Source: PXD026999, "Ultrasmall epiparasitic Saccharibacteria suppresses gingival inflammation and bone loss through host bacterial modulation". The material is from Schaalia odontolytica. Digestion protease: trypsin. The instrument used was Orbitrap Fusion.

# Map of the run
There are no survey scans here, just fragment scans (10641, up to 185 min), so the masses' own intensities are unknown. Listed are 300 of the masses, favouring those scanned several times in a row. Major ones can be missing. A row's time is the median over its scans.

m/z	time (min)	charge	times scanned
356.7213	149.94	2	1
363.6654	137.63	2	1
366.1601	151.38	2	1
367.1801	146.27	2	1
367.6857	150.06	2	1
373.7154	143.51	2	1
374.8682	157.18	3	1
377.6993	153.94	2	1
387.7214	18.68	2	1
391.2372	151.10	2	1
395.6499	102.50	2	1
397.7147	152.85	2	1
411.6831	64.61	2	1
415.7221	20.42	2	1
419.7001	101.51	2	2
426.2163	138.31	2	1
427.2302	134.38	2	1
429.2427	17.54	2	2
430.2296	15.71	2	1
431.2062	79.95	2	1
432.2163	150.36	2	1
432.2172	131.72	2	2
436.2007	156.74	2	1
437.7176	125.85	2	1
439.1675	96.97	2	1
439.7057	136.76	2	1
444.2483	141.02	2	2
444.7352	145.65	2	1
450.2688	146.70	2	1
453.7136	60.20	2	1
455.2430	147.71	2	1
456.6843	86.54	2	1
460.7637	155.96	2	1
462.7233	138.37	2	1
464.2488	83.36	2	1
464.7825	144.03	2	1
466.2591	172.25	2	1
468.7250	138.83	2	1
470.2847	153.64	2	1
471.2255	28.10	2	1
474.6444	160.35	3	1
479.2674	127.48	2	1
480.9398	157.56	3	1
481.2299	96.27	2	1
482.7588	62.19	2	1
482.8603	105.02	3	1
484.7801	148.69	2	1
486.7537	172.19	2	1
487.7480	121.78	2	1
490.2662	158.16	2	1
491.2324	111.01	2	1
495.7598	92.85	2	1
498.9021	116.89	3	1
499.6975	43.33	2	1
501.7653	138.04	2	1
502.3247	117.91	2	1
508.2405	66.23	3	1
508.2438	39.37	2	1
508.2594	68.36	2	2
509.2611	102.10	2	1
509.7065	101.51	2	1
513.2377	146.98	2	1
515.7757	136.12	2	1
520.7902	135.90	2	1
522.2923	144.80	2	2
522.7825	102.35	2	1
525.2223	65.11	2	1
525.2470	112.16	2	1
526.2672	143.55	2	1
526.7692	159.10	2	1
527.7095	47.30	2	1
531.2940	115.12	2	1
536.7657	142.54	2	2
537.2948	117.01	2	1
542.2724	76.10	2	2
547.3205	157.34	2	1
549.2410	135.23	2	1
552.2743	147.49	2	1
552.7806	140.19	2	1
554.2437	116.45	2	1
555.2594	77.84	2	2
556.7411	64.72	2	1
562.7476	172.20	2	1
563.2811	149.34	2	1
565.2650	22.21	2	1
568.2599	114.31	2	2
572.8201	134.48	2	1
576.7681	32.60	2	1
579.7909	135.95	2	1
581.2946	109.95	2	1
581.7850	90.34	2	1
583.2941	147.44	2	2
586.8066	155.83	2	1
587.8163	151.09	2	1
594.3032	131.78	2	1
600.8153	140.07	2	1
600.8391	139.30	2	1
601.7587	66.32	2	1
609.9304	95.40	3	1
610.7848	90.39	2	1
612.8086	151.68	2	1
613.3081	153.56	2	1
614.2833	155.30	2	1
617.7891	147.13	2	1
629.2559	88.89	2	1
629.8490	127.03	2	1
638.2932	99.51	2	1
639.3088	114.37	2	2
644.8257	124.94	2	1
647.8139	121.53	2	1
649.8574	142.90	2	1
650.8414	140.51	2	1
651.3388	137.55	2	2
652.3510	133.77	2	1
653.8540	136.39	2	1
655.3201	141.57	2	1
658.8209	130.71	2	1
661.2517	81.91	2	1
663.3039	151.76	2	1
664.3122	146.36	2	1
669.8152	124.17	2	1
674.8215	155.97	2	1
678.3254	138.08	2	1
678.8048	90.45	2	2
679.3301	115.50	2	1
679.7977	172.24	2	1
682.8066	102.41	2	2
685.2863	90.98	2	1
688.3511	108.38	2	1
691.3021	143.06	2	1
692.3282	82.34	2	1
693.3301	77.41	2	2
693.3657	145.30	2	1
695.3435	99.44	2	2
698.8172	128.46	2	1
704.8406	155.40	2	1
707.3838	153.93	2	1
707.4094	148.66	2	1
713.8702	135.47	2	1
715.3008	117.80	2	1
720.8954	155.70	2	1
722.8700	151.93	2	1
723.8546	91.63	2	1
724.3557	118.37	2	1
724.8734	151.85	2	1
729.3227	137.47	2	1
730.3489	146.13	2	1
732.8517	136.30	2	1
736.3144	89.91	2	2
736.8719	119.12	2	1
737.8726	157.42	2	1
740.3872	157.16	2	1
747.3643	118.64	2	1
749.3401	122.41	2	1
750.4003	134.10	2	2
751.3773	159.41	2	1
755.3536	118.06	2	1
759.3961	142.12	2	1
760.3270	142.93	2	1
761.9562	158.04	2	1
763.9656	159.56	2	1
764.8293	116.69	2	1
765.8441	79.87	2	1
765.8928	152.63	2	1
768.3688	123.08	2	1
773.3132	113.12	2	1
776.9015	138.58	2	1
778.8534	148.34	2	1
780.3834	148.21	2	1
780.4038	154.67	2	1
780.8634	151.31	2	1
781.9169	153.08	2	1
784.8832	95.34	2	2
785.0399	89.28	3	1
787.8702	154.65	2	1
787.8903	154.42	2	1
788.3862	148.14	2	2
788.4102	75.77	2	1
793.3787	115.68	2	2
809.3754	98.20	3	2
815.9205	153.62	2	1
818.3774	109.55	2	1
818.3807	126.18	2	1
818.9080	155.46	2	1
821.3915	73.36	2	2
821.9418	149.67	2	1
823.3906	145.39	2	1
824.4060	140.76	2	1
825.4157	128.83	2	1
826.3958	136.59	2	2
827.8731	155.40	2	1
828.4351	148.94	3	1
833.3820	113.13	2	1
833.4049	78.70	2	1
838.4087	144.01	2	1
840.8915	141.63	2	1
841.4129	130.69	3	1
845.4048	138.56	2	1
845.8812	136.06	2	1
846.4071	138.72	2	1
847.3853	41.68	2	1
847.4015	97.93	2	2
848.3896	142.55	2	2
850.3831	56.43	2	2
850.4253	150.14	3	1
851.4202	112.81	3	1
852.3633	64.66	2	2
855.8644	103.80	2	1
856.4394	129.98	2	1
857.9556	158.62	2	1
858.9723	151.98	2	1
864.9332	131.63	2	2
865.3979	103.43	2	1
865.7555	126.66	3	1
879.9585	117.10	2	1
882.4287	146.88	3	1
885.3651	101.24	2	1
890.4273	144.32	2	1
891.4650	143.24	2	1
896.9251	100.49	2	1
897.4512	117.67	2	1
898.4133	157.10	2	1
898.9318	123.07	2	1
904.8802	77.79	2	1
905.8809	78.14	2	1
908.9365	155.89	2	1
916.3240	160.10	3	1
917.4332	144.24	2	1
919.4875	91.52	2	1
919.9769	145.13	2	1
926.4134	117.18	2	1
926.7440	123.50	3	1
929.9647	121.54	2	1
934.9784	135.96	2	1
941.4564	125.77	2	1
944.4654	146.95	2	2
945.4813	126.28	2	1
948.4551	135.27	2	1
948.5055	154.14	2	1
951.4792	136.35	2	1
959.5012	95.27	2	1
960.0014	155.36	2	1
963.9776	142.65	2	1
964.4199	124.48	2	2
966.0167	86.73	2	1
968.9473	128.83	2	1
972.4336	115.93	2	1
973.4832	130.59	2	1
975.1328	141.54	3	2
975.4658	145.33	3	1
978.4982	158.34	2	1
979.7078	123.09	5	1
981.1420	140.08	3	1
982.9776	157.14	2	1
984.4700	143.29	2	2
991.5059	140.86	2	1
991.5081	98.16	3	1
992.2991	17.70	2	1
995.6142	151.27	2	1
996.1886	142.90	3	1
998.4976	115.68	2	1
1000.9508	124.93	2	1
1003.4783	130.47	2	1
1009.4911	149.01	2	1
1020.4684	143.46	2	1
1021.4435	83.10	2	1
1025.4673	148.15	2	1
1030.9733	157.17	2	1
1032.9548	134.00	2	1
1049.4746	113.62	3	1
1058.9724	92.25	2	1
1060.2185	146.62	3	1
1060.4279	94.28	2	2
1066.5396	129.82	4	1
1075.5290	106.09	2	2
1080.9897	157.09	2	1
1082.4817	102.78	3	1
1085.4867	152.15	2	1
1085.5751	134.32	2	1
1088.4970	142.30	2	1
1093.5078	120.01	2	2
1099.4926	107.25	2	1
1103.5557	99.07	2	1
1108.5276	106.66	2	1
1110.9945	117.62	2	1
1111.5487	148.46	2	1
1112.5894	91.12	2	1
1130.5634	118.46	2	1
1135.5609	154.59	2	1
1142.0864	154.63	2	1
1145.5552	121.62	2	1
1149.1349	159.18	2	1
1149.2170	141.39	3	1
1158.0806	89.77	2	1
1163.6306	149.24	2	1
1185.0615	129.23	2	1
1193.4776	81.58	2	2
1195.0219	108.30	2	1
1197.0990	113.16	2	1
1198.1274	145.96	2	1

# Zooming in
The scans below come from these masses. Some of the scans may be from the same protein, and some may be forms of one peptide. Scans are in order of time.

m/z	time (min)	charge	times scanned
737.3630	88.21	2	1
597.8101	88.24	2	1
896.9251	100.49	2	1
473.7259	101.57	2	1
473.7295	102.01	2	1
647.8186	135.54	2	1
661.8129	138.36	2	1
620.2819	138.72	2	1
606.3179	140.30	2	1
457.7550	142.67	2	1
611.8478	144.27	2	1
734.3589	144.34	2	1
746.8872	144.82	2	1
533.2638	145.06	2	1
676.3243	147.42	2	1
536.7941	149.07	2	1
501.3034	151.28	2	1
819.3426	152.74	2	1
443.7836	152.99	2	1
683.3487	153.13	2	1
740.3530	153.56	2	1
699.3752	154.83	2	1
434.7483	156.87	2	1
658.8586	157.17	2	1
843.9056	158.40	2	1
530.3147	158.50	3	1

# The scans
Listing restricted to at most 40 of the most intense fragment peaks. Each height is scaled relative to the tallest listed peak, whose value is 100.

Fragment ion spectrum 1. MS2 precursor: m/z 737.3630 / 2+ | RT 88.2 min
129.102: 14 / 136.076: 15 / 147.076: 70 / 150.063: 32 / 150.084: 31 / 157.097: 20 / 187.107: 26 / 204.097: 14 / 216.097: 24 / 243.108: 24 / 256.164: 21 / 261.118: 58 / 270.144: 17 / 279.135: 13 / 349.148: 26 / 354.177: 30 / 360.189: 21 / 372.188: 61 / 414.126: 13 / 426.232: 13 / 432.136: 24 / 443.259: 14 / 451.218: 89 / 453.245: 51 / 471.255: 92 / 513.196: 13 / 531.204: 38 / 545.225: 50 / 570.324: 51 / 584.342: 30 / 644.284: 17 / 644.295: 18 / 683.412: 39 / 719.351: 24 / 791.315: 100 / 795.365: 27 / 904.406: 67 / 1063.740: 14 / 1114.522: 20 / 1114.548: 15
Assigned peaks: y2 = 147.076 | y3 = 204.097 | y4 = 261.118 | y5 = 360.189 | y10 = 791.315 | y11 = 904.406 | b2 = 187.107 | b4 = 372.188 | b5 = 471.255 | b6 = 570.324 | b7 = 683.412 | b12 = 1114.548 | y4-H2O = 243.108 | b4-H2O = 354.177 | b5-H2O = 453.245 | a5 = 443.259 | internal GV-CO = 129.102 | internal GV = 157.097 | internal SQ = 216.097 | internal GVV = 256.164
Top hit: VSQGVVIGDGSDVGGGA
Estimated probability: 0.99
Protein: 2,3,4,5-tetrahydropyridine-2,6-dicarboxylate N-succinyltransferase (dapD, A0A0V8RXQ9)

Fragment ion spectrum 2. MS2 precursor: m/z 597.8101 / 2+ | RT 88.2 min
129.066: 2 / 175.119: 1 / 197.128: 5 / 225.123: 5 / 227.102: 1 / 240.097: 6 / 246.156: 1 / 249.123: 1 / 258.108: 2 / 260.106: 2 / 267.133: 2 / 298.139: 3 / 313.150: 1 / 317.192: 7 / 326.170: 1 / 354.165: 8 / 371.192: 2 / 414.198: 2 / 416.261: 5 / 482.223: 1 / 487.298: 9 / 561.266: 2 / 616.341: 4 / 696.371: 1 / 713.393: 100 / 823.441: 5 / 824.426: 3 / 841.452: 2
Assigned peaks: y1 = 175.119 | y2 = 246.156 | y3 = 317.192 | y4 = 416.261 | y5 = 487.298 | y6 = 616.341 | y7 = 713.393 | y8 = 841.452 | b2 = 225.123 | b3 = 354.165 | b4 = 482.223 | y7-NH3 = 696.371 | y8-H2O = 823.441 | y8-NH3 = 824.426 | b5-H2O = 561.266 | a2 = 197.128 | a3 = 326.170 | internal PE = 227.102 | internal EQ-H2O = 240.097 | internal EQ = 258.108 | internal PEA = 298.139 | internal LEQ = 371.192
Top hit: [Gln->pyro-Glu]-QLEQPEAVAAR
Estimated probability: 0.99
Protein: Small ribosomal subunit protein uS5 (rpsE, A0A2I1I1L9)

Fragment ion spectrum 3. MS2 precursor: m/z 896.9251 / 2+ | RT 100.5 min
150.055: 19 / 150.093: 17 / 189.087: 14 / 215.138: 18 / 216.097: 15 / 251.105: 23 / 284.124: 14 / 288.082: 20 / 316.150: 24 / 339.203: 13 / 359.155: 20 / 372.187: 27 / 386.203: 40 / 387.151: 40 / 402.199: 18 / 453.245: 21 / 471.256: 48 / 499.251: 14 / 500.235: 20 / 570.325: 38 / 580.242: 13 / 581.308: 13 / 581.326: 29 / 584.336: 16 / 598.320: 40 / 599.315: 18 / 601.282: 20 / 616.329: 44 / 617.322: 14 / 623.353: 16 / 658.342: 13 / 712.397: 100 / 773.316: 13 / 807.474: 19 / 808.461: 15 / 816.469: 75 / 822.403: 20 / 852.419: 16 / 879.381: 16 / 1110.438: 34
Compared with scan 1, this peptide measures about 319.12 Da heavier. The peaks in common include that scan's b4, b5 and b6. Shifted by that mass: scan 1's y4 to 580.242 (y7 here), y10 to 1110.438 (y13 here).
Assigned peaks: y2 = 251.105 | y7 = 580.242 | y13 = 1110.438 | b4 = 372.187 | b5 = 471.256 | b6 = 570.325 | b5-H2O = 453.245 | internal GAS = 216.097 | internal GSDV = 359.155
Top hit: VSQGVVIGDGSDVGGGASTM
Estimated probability: 0.90
Protein: 2,3,4,5-tetrahydropyridine-2,6-dicarboxylate N-succinyltransferase (dapD, A0A0V8RXQ9)

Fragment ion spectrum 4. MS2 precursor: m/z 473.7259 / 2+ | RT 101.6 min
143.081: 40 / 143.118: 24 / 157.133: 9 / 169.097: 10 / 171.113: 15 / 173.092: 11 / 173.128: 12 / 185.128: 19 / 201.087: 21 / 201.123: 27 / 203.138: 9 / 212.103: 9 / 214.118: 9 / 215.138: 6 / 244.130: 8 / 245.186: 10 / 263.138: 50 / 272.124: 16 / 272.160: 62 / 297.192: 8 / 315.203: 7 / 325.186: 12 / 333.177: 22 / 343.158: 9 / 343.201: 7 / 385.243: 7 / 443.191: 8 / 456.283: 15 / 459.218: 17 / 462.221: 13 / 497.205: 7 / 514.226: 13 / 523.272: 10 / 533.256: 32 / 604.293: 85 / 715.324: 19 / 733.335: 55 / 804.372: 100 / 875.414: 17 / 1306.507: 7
Assigned peaks: y3 = 333.177 | y4 = 462.221 | y5 = 533.256 | y6 = 604.293 | y7 = 733.335 | y8 = 804.372 | y9 = 875.414 | b2 = 143.081 | b3 = 214.118 | b4 = 343.158 | y2-H2O = 244.130 | y7-H2O = 715.324 | internal AE-CO = 173.092 | internal AE = 201.087 | internal AAE = 272.124
Top hit: AAAEAAEADK
Estimated probability: 0.99
Protein: Small ribosomal subunit protein uS5 (rpsE, A0A2I1I1L9)

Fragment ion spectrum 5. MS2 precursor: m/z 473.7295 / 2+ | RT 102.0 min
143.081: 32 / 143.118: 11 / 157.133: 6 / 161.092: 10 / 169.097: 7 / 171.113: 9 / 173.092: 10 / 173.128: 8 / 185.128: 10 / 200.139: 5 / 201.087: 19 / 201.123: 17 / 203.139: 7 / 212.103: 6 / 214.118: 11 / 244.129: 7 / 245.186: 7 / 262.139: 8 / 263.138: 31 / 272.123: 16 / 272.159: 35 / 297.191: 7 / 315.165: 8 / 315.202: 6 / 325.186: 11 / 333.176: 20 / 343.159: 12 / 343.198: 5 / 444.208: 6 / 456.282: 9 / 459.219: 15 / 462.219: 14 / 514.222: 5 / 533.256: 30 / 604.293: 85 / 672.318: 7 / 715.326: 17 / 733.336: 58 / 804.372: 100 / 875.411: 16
The same precursor as scan 4 and at about the same time. The peaks in common include scan 4's b4, y3, y4, y5, y6, y7, y8 and y9.
Assigned peaks: y2 = 262.139 | y3 = 333.176 | y4 = 462.219 | y5 = 533.256 | y6 = 604.293 | y7 = 733.336 | y8 = 804.372 | y9 = 875.411 | b2 = 143.081 | b3 = 214.118 | b4 = 343.159 | y2-H2O = 244.129 | y3-H2O = 315.165 | y4-H2O = 444.208 | y7-H2O = 715.326 | internal AE-CO = 173.092 | internal AE = 201.087 | internal AAE = 272.123
Top hit: AAAEAAEADK
Estimated probability: 0.99
Protein: Small ribosomal subunit protein uS5 (rpsE, A0A2I1I1L9)

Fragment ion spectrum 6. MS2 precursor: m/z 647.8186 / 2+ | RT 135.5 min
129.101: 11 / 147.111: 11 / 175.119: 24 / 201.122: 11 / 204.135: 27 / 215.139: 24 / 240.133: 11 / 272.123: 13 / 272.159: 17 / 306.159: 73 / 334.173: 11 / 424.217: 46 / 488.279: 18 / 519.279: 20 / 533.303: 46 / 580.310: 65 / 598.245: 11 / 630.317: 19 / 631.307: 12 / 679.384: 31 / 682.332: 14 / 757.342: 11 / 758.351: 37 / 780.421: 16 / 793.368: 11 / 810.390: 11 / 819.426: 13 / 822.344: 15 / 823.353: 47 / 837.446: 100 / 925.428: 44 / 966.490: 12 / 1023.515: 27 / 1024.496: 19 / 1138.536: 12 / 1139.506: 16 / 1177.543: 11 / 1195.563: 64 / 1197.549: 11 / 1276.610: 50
Assigned peaks: y1 = 147.111 | y2 = 204.135 | y4 = 424.217 | y6 = 580.310 | y7 = 679.384 | y8 = 780.421 | y9 = 837.446 | y10 = 966.490 | y11 = 1023.515 | y12 = 1138.536 | y13 = 1195.563 | b3 = 272.123 | y9-H2O = 819.426 | y13-H2O = 1177.543 | b7-H2O = 598.245 | a2 = 129.101 | internal TV = 201.122
Top hit: VGDGEGTVGVGYGK
Estimated probability: 0.99
Protein: Small ribosomal subunit protein uS5 (rpsE, A0A2I1I1L9)

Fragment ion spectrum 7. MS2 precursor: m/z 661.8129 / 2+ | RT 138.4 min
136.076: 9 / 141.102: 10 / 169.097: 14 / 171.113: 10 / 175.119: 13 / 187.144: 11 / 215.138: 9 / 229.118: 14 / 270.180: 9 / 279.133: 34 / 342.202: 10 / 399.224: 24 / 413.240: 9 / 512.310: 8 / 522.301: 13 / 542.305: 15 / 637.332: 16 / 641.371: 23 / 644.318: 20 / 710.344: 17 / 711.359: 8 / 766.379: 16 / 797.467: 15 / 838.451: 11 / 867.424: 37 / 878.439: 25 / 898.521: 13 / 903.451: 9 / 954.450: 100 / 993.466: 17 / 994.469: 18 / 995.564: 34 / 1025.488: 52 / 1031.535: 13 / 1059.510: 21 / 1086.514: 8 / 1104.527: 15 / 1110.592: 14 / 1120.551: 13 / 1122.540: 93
Assigned peaks: y1 = 175.119 | y4 = 522.301 | y5 = 637.332 | y6 = 766.379 | y7 = 867.424 | y8 = 954.450 | y9 = 1025.488 | y10 = 1122.540 | y10-H2O = 1104.527 | internal AP-CO = 141.102 | internal AP = 169.097 | imm. Y = 136.076
Top hit: EAPASTEDAYLR
Estimated probability: 0.99
Protein: 2,3,4,5-tetrahydropyridine-2,6-dicarboxylate N-succinyltransferase (dapD, A0A0V8RXQ9)

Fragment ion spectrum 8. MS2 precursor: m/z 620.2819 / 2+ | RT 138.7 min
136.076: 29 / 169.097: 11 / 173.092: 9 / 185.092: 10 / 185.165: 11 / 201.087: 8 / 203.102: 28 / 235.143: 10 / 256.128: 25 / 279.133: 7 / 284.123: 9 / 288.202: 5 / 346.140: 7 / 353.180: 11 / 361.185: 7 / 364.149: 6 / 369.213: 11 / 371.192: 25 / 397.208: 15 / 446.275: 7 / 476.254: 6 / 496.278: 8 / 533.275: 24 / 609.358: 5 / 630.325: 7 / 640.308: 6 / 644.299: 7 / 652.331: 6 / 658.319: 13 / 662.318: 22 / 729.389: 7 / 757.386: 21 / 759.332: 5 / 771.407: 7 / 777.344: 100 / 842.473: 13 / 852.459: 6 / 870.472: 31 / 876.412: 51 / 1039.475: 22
Assigned peaks: y4 = 476.254 | y5 = 533.275 | y6 = 662.318 | y7 = 777.344 | y8 = 876.412 | y9 = 1039.475 | b2 = 201.087 | b3 = 364.149 | y7-H2O = 759.332 | b3-H2O = 346.140 | a2 = 173.092 | internal GPT = 256.128 | internal EGP = 284.123 | imm. Y = 136.076
Top hit: EAYVDEGPTMK
Estimated probability: 0.99
Protein: Large ribosomal subunit protein uL22 (rplV, A0A0V8RY53)

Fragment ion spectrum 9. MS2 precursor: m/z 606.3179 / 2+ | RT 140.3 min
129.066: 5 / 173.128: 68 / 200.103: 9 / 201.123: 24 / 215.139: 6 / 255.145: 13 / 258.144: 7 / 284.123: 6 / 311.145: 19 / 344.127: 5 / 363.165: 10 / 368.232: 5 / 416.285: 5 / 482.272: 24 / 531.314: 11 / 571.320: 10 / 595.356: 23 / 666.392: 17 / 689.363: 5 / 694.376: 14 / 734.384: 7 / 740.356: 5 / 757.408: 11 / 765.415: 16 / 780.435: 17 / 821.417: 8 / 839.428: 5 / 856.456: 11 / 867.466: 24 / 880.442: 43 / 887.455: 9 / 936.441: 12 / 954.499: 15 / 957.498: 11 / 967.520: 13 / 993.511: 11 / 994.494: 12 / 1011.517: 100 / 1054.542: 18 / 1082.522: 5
Assigned peaks: y2 = 255.145 | y3 = 368.232 | y4 = 482.272 | y5 = 595.356 | y6 = 666.392 | y7 = 780.435 | y8 = 867.466 | y9 = 954.499 | y10 = 1011.517 | b2 = 201.123 | b3 = 258.144 | b10 = 957.498 | y10-H2O = 993.511 | y10-NH3 = 994.494 | a2 = 173.128
Top hit: SLGSSNAINIVH
Estimated probability: 0.90
Protein: Small ribosomal subunit protein uS5 (rpsE, A0A2I1I1L9)

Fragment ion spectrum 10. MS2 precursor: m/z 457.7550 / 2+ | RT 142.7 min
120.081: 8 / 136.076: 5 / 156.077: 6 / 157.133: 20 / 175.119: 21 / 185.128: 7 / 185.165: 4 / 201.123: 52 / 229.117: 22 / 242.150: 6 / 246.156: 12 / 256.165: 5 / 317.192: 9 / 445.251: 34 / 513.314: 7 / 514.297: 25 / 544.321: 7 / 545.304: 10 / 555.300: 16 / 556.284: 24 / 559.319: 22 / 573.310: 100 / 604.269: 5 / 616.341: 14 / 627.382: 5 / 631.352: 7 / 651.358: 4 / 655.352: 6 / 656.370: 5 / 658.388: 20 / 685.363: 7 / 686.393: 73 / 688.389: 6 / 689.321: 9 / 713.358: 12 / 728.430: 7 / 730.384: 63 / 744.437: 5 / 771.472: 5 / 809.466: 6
Assigned peaks: y1 = 175.119 | y2 = 246.156 | y3 = 317.192 | y4 = 445.251 | y5 = 573.310 | y6 = 686.393 | b2 = 229.117 | y5-NH3 = 556.284 | a2 = 201.123 | internal IQ = 242.150
Top hit: DLIQQAAR
Estimated probability: 0.98
Protein: Lysine--tRNA ligase (lysS, A0A2I1I1U7)

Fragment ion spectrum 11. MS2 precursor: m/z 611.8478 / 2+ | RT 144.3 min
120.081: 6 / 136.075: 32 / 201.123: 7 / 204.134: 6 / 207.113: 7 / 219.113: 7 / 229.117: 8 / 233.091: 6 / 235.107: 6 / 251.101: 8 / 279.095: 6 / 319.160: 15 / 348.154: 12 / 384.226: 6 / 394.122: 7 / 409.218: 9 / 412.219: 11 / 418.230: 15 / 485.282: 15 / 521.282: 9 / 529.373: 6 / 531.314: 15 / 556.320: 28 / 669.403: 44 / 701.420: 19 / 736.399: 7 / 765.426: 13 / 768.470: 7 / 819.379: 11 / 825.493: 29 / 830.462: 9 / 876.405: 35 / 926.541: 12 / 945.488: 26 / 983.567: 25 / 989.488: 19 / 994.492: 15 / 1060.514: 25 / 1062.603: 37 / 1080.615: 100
Assigned peaks: y5 = 485.282 | y6 = 556.320 | y7 = 669.403 | y8 = 768.470 | y9 = 825.493 | y10 = 926.541 | y11 = 983.567 | y12 = 1080.615 | y12-H2O = 1062.603 | internal PGTGV = 412.219
Top hit: AAPGTGVIAGGPVR
Estimated probability: 0.99
Protein: Small ribosomal subunit protein uS5 (rpsE, A0A2I1I1L9)

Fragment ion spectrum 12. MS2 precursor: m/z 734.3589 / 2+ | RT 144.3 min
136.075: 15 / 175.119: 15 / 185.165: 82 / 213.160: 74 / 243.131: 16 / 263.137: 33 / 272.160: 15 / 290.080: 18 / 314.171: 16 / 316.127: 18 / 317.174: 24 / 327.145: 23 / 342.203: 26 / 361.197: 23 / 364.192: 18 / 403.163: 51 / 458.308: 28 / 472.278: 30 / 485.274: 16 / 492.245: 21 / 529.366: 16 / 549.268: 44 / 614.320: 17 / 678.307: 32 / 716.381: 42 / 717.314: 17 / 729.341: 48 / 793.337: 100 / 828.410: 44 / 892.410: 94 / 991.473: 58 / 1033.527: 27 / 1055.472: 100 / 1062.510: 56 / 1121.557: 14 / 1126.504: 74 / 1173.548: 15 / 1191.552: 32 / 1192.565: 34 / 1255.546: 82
Assigned peaks: y4 = 492.245 | y5 = 549.268 | y6 = 678.307 | y7 = 793.337 | y8 = 892.410 | y9 = 1055.472 | y10 = 1126.504 | y11 = 1255.546 | b2 = 213.160 | b3 = 342.203 | y7-CH4SO = 729.341 | y8-CH4SO = 828.410 | y9-CH4SO = 991.473 | y10-CH4SO = 1062.510 | y11-CH4SO = 1191.552 | a2 = 185.165 | internal LE = 243.131 | internal YV = 263.137 | internal LEA = 314.171 | internal GPTM[Oxidation] = 403.163 | imm. Y = 136.075 | y11-CH4SO 13C = 1192.565
Top hit: VLEAYVDEGPTM[Oxidation]K
Estimated probability: 0.99
Protein: Large ribosomal subunit protein uL22 (rplV, A0A0V8RY53)

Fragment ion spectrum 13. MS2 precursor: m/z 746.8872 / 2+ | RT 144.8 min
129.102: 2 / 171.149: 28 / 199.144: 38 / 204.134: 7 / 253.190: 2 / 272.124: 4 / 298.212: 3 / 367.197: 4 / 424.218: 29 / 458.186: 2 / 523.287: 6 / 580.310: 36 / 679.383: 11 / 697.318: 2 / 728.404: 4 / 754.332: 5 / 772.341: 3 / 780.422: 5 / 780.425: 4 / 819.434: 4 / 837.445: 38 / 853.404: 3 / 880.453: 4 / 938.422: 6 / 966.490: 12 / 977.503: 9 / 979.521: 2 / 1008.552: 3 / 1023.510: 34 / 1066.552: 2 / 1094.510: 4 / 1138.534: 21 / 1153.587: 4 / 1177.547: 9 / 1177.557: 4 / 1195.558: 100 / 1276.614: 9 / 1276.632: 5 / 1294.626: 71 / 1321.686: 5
Relative to scan 6, the neutral mass is about 198.14 Da heavier. Shared peaks include scan 6's y6, y7, y8, y9, y10, y11, y12 and y13.
Assigned peaks: y2 = 204.134 | y3 = 367.197 | y4 = 424.218 | y5 = 523.287 | y6 = 580.310 | y7 = 679.383 | y8 = 780.425 | y9 = 837.445 | y10 = 966.490 | y11 = 1023.510 | y12 = 1138.534 | y13 = 1195.558 | y14 = 1294.626 | b2 = 199.144 | b3 = 298.212 | y1-H2O = 129.102 | y9-H2O = 819.434 | y13-H2O = 1177.547 | y14-H2O = 1276.614 | a2 = 171.149 | internal VGD = 272.124
Top hit: VVVGDGEGTVGVGYGK
Estimated probability: 0.99
Protein: Small ribosomal subunit protein uS5 (rpsE, A0A2I1I1L9)

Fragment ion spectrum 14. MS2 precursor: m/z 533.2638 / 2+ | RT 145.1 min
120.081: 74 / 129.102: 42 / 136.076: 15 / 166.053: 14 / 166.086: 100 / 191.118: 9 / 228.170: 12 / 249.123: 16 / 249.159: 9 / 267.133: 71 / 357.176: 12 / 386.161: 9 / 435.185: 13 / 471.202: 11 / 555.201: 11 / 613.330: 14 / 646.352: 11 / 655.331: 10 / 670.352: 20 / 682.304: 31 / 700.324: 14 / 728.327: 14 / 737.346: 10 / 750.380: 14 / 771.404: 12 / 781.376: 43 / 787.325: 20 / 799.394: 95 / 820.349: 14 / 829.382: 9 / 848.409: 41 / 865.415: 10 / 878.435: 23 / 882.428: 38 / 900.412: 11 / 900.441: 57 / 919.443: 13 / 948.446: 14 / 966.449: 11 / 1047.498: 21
Assigned peaks: y1 = 166.086 | y2 = 267.133 | y9 = 966.449 | b2 = 228.170 | b6 = 613.330 | b7 = 670.352 | b8 = 799.394 | b9 = 900.441 | y2-H2O = 249.123 | y4-H2O = 435.185 | y8-H2O = 820.349 | y9-H2O = 948.446 | b8-H2O = 781.376 | b9-H2O = 882.428 | a8 = 771.404 | imm. F = 120.081
Top hit: VKAENAGETF
Estimated probability: 0.99
Protein: Large ribosomal subunit protein uL22 (rplV, A0A0V8RY53)

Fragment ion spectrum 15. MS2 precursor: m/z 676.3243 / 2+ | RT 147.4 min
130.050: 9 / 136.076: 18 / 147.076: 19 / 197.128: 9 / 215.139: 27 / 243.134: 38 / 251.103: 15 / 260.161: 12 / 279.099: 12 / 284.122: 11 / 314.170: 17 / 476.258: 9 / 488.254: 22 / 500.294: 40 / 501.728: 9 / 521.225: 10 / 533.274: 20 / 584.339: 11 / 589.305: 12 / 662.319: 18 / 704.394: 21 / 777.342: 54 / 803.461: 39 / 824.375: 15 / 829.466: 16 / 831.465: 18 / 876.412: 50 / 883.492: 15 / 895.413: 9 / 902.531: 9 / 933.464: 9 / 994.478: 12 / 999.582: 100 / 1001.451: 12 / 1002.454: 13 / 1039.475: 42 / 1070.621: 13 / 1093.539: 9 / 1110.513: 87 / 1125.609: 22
Assigned peaks: y1 = 147.076 | y2 = 260.161 | y4 = 488.254 | y5 = 589.305 | b2 = 279.099 | b4 = 521.225 | y1-NH3 = 130.050 | y2-NH3 = 243.134 | a2 = 251.103 | imm. Y = 136.076
Top hit: DYIELETPMLQ
Estimated probability: 0.99
Protein: Lysine--tRNA ligase (lysS, A0A2I1I1U7)

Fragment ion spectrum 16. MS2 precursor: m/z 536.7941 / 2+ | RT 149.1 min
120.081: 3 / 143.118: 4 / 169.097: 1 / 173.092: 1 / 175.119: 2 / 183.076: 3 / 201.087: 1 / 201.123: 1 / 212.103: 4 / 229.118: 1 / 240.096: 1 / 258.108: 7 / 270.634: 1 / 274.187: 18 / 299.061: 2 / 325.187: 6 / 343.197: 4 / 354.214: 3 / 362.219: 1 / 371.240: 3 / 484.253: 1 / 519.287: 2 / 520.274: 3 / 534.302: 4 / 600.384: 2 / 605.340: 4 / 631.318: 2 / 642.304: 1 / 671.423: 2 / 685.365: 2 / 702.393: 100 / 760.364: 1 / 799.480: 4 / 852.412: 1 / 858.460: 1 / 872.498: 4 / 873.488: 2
Assigned peaks: y1 = 175.119 | y2 = 274.187 | y3 = 371.240 | y4 = 534.302 | y5 = 605.340 | y6 = 702.393 | y8 = 872.498 | b2 = 201.087 | b3 = 258.108 | y3-NH3 = 354.214 | y6-NH3 = 685.365 | b2-H2O = 183.076 | b3-H2O = 240.096 | a2 = 173.092 | internal PA = 169.097
Top hit: EAGIPAYPVR
Estimated probability: 0.99
Protein: Lysine--tRNA ligase (lysS, A0A2I1I1U7)

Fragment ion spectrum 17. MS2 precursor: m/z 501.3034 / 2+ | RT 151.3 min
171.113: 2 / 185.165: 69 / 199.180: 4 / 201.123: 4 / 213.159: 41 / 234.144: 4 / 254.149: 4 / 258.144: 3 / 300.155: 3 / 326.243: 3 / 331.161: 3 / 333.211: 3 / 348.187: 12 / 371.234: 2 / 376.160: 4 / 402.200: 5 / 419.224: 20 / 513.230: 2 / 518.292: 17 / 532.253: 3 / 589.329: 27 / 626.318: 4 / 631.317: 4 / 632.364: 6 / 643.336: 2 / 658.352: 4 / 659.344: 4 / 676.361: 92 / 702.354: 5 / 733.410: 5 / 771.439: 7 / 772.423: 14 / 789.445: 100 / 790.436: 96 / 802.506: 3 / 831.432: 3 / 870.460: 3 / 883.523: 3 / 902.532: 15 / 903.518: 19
Assigned peaks: y2 = 234.144 | y3 = 348.187 | y4 = 419.224 | y5 = 518.292 | y6 = 589.329 | y7 = 676.361 | y8 = 789.445 | y9 = 902.532 | b2 = 213.159 | b3 = 326.243 | y3-NH3 = 331.161 | y4-NH3 = 402.200 | y7-H2O = 658.352 | y8-H2O = 771.439 | y8-NH3 = 772.423 | a2 = 185.165 | internal AV = 171.113 | internal LS = 201.123 | internal SAV = 258.144
Top hit: VLLSAVANSK
Estimated probability: 0.99
Protein: Large ribosomal subunit protein uL22 (rplV, A0A0V8RY53)

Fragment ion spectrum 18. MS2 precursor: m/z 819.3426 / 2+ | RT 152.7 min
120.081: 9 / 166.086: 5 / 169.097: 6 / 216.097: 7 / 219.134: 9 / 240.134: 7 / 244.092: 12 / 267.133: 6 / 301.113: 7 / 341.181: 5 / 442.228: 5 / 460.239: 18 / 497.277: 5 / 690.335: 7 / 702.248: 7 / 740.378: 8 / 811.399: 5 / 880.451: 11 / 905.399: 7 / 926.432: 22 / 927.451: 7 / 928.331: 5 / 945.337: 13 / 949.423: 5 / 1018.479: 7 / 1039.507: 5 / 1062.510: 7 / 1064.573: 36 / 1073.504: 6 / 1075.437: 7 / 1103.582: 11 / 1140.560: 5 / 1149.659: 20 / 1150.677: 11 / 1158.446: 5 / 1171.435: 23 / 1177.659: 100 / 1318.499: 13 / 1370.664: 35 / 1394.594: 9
Assigned peaks: y2 = 219.134 | y13 = 1394.594 | b2 = 244.092 | b3 = 301.113 | b9 = 945.337 | b11 = 1171.435 | b12 = 1318.499 | y10-H2O = 1073.504 | a2 = 216.097 | imm. F = 120.081
Top hit: NEGMDSSHSPEFTSL
Estimated probability: 0.90
Protein: Lysine--tRNA ligase (lysS, A0A2I1I1U7)

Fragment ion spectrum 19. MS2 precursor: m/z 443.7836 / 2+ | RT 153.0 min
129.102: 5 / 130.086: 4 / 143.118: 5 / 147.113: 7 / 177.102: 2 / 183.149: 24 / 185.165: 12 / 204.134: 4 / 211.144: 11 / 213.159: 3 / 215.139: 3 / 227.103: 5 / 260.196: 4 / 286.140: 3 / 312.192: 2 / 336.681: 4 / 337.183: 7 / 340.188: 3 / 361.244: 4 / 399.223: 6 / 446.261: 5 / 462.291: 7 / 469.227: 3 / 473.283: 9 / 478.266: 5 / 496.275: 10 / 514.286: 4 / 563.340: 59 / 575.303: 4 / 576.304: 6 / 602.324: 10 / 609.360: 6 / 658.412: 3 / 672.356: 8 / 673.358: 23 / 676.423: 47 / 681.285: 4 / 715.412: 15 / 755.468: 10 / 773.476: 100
Assigned peaks: y1 = 147.113 | y2 = 260.196 | y3 = 361.244 | y4 = 462.291 | y5 = 563.340 | y6 = 676.423 | y7 = 773.476 | b2 = 211.144 | y1-H2O = 129.102 | y1-NH3 = 130.086 | y6-H2O = 658.412 | y7-H2O = 755.468 | b6-H2O = 609.360 | a2 = 183.149 | internal IT = 215.139 | internal PIT = 312.192 | internal PITTT = 514.286
Top hit: LPITTTIK
Estimated probability: 0.99
Protein: Lysine--tRNA ligase (lysS, A0A2I1I1U7)

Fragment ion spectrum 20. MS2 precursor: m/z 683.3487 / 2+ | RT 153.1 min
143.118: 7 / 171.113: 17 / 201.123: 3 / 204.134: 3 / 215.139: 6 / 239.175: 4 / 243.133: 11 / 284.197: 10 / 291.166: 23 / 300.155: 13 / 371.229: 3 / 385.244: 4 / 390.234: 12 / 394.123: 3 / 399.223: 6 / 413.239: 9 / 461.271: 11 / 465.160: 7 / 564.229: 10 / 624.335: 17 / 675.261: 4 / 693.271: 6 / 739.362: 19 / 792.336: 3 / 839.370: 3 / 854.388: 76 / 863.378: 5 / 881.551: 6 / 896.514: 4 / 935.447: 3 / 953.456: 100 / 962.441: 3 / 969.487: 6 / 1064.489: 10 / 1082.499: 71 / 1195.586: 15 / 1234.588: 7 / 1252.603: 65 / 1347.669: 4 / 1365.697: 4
Assigned peaks: y2 = 204.134 | y3 = 291.166 | y4 = 390.234 | y5 = 461.271 | y6 = 624.335 | y7 = 739.362 | y8 = 854.388 | y9 = 953.456 | y10 = 1082.499 | y11 = 1195.586 | y12 = 1252.603 | b2 = 171.113 | b3 = 284.197 | b4 = 413.239 | y9-H2O = 935.447 | y10-H2O = 1064.489 | y12-H2O = 1234.588 | a2 = 143.118 | a4 = 385.244 | precursor = 1365.697 | internal LE-CO = 215.139 | internal LE = 243.133 | internal GLE = 300.155 | internal DDY = 394.123 | internal GLEV = 399.223 | internal DDYA = 465.160
Top hit: IGLEVDDYAVSGK
Estimated probability: 0.99
Protein: Lysine--tRNA ligase (lysS, A0A2I1I1U7)

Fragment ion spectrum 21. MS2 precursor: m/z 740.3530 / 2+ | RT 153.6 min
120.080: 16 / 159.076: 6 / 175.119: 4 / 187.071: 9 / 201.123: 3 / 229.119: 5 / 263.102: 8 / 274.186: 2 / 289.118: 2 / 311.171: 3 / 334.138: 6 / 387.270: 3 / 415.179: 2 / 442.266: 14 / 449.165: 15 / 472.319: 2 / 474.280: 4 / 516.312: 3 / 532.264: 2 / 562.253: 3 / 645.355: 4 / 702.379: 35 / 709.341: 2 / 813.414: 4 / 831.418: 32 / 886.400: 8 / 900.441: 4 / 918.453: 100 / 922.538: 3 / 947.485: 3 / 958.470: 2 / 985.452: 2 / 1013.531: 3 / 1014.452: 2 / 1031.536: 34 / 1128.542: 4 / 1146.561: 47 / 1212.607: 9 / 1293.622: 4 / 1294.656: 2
Assigned peaks: y1 = 175.119 | y2 = 274.186 | y3 = 387.270 | y4 = 516.312 | y5 = 645.355 | y6 = 702.379 | y7 = 831.418 | y8 = 918.453 | y9 = 1031.536 | y10 = 1146.561 | y11 = 1293.622 | b2 = 187.071 | b3 = 334.138 | b4 = 449.165 | b5 = 562.253 | y7-H2O = 813.414 | y8-H2O = 900.441 | y9-H2O = 1013.531 | y10-H2O = 1128.542 | a2 = 159.076 | internal LS = 201.123 | internal DL = 229.119 | internal FD = 263.102 | imm. F = 120.080
Top hit: DAFDLSEGEEIVR
Estimated probability: 0.99
Protein: Lysine--tRNA ligase (lysS, A0A2I1I1U7)

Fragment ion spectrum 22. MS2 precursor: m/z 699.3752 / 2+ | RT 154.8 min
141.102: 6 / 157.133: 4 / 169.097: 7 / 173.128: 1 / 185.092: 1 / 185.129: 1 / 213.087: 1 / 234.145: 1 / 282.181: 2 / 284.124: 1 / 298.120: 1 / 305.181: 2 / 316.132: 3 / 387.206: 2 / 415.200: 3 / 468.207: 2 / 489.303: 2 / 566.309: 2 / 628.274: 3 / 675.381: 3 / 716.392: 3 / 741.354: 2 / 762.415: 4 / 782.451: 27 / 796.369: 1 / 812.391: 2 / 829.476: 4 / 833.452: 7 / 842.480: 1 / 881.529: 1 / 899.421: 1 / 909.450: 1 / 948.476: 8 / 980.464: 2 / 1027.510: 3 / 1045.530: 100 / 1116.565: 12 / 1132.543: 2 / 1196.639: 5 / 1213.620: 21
Assigned peaks: y2 = 234.145 | y3 = 305.181 | y5 = 489.303 | y6 = 675.381 | y7 = 762.415 | y8 = 833.452 | y9 = 948.476 | y10 = 1045.530 | y11 = 1116.565 | y12 = 1213.620 | b2 = 185.129 | b3 = 282.181 | b9 = 909.450 | y10-H2O = 1027.510 | a2 = 157.133 | internal PA-CO = 141.102 | internal PA = 169.097 | internal PD-CO = 185.092 | internal PD = 213.087 | internal APD = 284.124 | internal PDASWA = 628.274
Top hit: ALPAPDASWAIASK
Estimated probability: 0.99
Protein: Lysine--tRNA ligase (lysS, A0A2I1I1U7)

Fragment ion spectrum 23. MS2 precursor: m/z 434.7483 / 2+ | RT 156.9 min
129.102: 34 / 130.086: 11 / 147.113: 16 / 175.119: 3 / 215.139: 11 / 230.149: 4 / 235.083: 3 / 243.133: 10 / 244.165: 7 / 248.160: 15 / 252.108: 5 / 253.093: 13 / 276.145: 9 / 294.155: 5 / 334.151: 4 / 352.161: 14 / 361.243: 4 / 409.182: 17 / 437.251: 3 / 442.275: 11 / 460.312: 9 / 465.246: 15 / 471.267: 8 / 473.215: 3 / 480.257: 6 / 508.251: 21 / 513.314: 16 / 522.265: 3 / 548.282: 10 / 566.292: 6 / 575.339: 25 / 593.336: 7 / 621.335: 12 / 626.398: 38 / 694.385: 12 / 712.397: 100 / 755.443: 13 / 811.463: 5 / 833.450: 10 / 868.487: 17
Assigned peaks: y1 = 147.113 | y2 = 248.160 | y3 = 361.243 | y4 = 460.312 | y5 = 575.339 | y6 = 712.397 | y7 = 811.463 | b3 = 294.155 | b4 = 409.182 | b5 = 508.251 | b6 = 621.335 | y1-NH3 = 130.086 | y2-H2O = 230.149 | y6-H2O = 694.385 | b3-H2O = 276.145 | a2 = 129.102 | a5 = 480.257 | a6 = 593.336 | precursor = 868.487 | internal LT = 215.139 | internal HD = 253.093 | internal VHD = 352.161 | internal HDVL = 465.246
Top hit: GVHDVLTK
Estimated probability: 0.99
Protein: Small ribosomal subunit protein uS5 (rpsE, A0A2I1I1L9)

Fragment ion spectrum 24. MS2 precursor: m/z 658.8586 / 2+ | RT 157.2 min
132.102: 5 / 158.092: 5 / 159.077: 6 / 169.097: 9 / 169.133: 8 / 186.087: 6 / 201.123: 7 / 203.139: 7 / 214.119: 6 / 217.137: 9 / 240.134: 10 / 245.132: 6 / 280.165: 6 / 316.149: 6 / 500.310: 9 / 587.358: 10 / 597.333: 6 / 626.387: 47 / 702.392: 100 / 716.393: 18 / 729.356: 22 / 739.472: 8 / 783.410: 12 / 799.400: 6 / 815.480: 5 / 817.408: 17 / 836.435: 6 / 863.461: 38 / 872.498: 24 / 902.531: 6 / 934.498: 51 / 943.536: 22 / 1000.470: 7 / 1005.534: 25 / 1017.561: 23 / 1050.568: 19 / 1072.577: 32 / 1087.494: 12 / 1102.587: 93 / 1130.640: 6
Assigned peaks: y6 = 702.392 | y7 = 815.480 | y8 = 872.498 | y9 = 943.536 | y10 = 1072.577 | b2 = 245.132 | b8 = 783.410 | y1-NH3 = 158.092 | a2 = 217.137
Top hit: LMEAGIPAYPVR
Estimated probability: 0.99
Protein: Lysine--tRNA ligase (lysS, A0A2I1I1U7)

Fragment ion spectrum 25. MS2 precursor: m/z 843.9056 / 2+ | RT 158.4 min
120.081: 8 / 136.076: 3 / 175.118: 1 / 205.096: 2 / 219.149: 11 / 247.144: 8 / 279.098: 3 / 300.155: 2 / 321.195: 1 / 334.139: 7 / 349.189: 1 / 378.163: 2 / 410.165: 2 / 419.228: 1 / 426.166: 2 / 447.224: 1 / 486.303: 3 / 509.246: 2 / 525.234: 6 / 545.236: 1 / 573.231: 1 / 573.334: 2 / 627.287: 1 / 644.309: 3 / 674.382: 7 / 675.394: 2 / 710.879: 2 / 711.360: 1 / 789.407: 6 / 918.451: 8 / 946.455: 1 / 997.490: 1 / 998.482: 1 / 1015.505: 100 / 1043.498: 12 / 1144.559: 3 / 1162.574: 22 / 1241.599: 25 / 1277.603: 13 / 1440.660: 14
Assigned peaks: y1 = 175.118 | y4 = 486.303 | y5 = 573.334 | y6 = 674.382 | y7 = 789.407 | y8 = 918.451 | y9 = 1015.505 | y10 = 1162.574 | y11 = 1277.603 | y12 = 1440.660 | b2 = 247.144 | b4 = 525.234 | y9-H2O = 997.490 | y9-NH3 = 998.482 | y10-H2O = 1144.559 | a2 = 219.149 | internal YD = 279.098 | internal VYD = 378.163 | internal YDF = 426.166 | imm. F = 120.081 | imm. Y = 136.076
Top hit: FVYDFPEDTSPLTR
Estimated probability: 0.99
Protein: Lysine--tRNA ligase (lysS, A0A2I1I1U7)

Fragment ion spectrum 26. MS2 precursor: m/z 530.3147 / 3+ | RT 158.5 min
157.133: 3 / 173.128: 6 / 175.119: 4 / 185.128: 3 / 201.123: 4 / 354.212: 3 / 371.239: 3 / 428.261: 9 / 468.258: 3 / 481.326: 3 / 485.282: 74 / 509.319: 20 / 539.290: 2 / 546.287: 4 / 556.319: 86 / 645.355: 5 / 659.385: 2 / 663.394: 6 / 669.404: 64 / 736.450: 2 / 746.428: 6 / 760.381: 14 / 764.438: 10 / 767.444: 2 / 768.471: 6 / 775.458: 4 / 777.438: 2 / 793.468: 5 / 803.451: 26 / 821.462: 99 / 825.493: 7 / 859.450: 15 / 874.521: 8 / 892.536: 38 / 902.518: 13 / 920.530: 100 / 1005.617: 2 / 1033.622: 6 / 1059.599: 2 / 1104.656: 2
Against scan 11, this peptide measures about 366.24 Da heavier. Recurring here: that scan's y5, y6, y7, y8 and y9.
Assigned peaks: y1 = 175.119 | y3 = 371.239 | y4 = 428.261 | y5 = 485.282 | y6 = 556.319 | y7 = 669.404 | y8 = 768.471 | y9 = 825.493 | b5 = 509.319 | b7 = 663.394 | b8 = 764.438 | b9 = 821.462 | b10 = 920.530 | b11 = 1033.622 | b12 = 1104.656 | y3-NH3 = 354.212 | y5-NH3 = 468.258 | y6-NH3 = 539.290 | b8-H2O = 746.428 | b9-H2O = 803.451 | b10-H2O = 902.518 | a5 = 481.326 | a8 = 736.450 | a9 = 793.468 | a10 = 892.536 | a11 = 1005.617 | internal IA-CO = 157.133 | internal IA = 185.128
Top hit: LRPAAPGTGVIAGGPVR
Estimated probability: 0.99
Protein: Small ribosomal subunit protein uS5 (rpsE, A0A2I1I1L9)

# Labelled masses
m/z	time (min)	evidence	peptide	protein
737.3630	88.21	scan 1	VSQGVVIGDGSDVGGGA	dapD
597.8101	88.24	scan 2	[Gln->pyro-Glu]-QLEQPEAVAAR	rpsE
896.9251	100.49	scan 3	VSQGVVIGDGSDVGGGASTM	dapD
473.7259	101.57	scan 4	AAAEAAEADK	rpsE
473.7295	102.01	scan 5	AAAEAAEADK	rpsE
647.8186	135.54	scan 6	VGDGEGTVGVGYGK	rpsE
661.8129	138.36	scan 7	EAPASTEDAYLR	dapD
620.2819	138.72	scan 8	EAYVDEGPTMK	rplV
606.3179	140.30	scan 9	SLGSSNAINIVH	rpsE
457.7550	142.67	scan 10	DLIQQAAR	lysS
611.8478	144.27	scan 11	AAPGTGVIAGGPVR	rpsE
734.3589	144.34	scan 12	VLEAYVDEGPTM[Oxidation]K	rplV
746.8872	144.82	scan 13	VVVGDGEGTVGVGYGK	rpsE
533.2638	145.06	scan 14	VKAENAGETF	rplV
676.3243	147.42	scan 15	DYIELETPMLQ	lysS
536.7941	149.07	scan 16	EAGIPAYPVR	lysS
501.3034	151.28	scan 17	VLLSAVANSK	rplV
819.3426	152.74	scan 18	NEGMDSSHSPEFTSL	lysS
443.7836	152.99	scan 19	LPITTTIK	lysS
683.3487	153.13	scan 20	IGLEVDDYAVSGK	lysS
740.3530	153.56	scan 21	DAFDLSEGEEIVR	lysS
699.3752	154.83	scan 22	ALPAPDASWAIASK	lysS
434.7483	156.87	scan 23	GVHDVLTK	rpsE
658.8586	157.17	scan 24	LMEAGIPAYPVR	lysS
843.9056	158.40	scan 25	FVYDFPEDTSPLTR	lysS
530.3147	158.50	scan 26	LRPAAPGTGVIAGGPVR	rpsE

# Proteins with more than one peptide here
- Scans 1, 3 and 7: 3 peptides of 2,3,4,5-tetrahydropyridine-2,6-dicarboxylate N-succinyltransferase (dapD, A0A0V8RXQ9). These scans cover residues 68-79 and 195-214 of its 318 residues.
- Scans 2, 4, 5, 6, 9, 11, 13, 23 and 26: 8 peptides of Small ribosomal subunit protein uS5 (rpsE, A0A2I1I1L9). These scans cover residues 68-83, 127-143, 150-169, 177-187 and 213-222 of its 229 residues.
- Scans 8, 12, 14 and 17: 4 peptides of Large ribosomal subunit protein uL22 (rplV, A0A0V8RY53). These scans cover residues 50-69 and 76-88 of its 123 residues.
- Scans 10, 15, 16, 18, 19, 20, 21, 22, 24 and 25: 10 peptides of Lysine--tRNA ligase (lysS, A0A2I1I1U7). These scans cover residues 30-49, 160-173, 233-243, 295-309, 327-347, 393-405 and 424-437 of its 539 residues.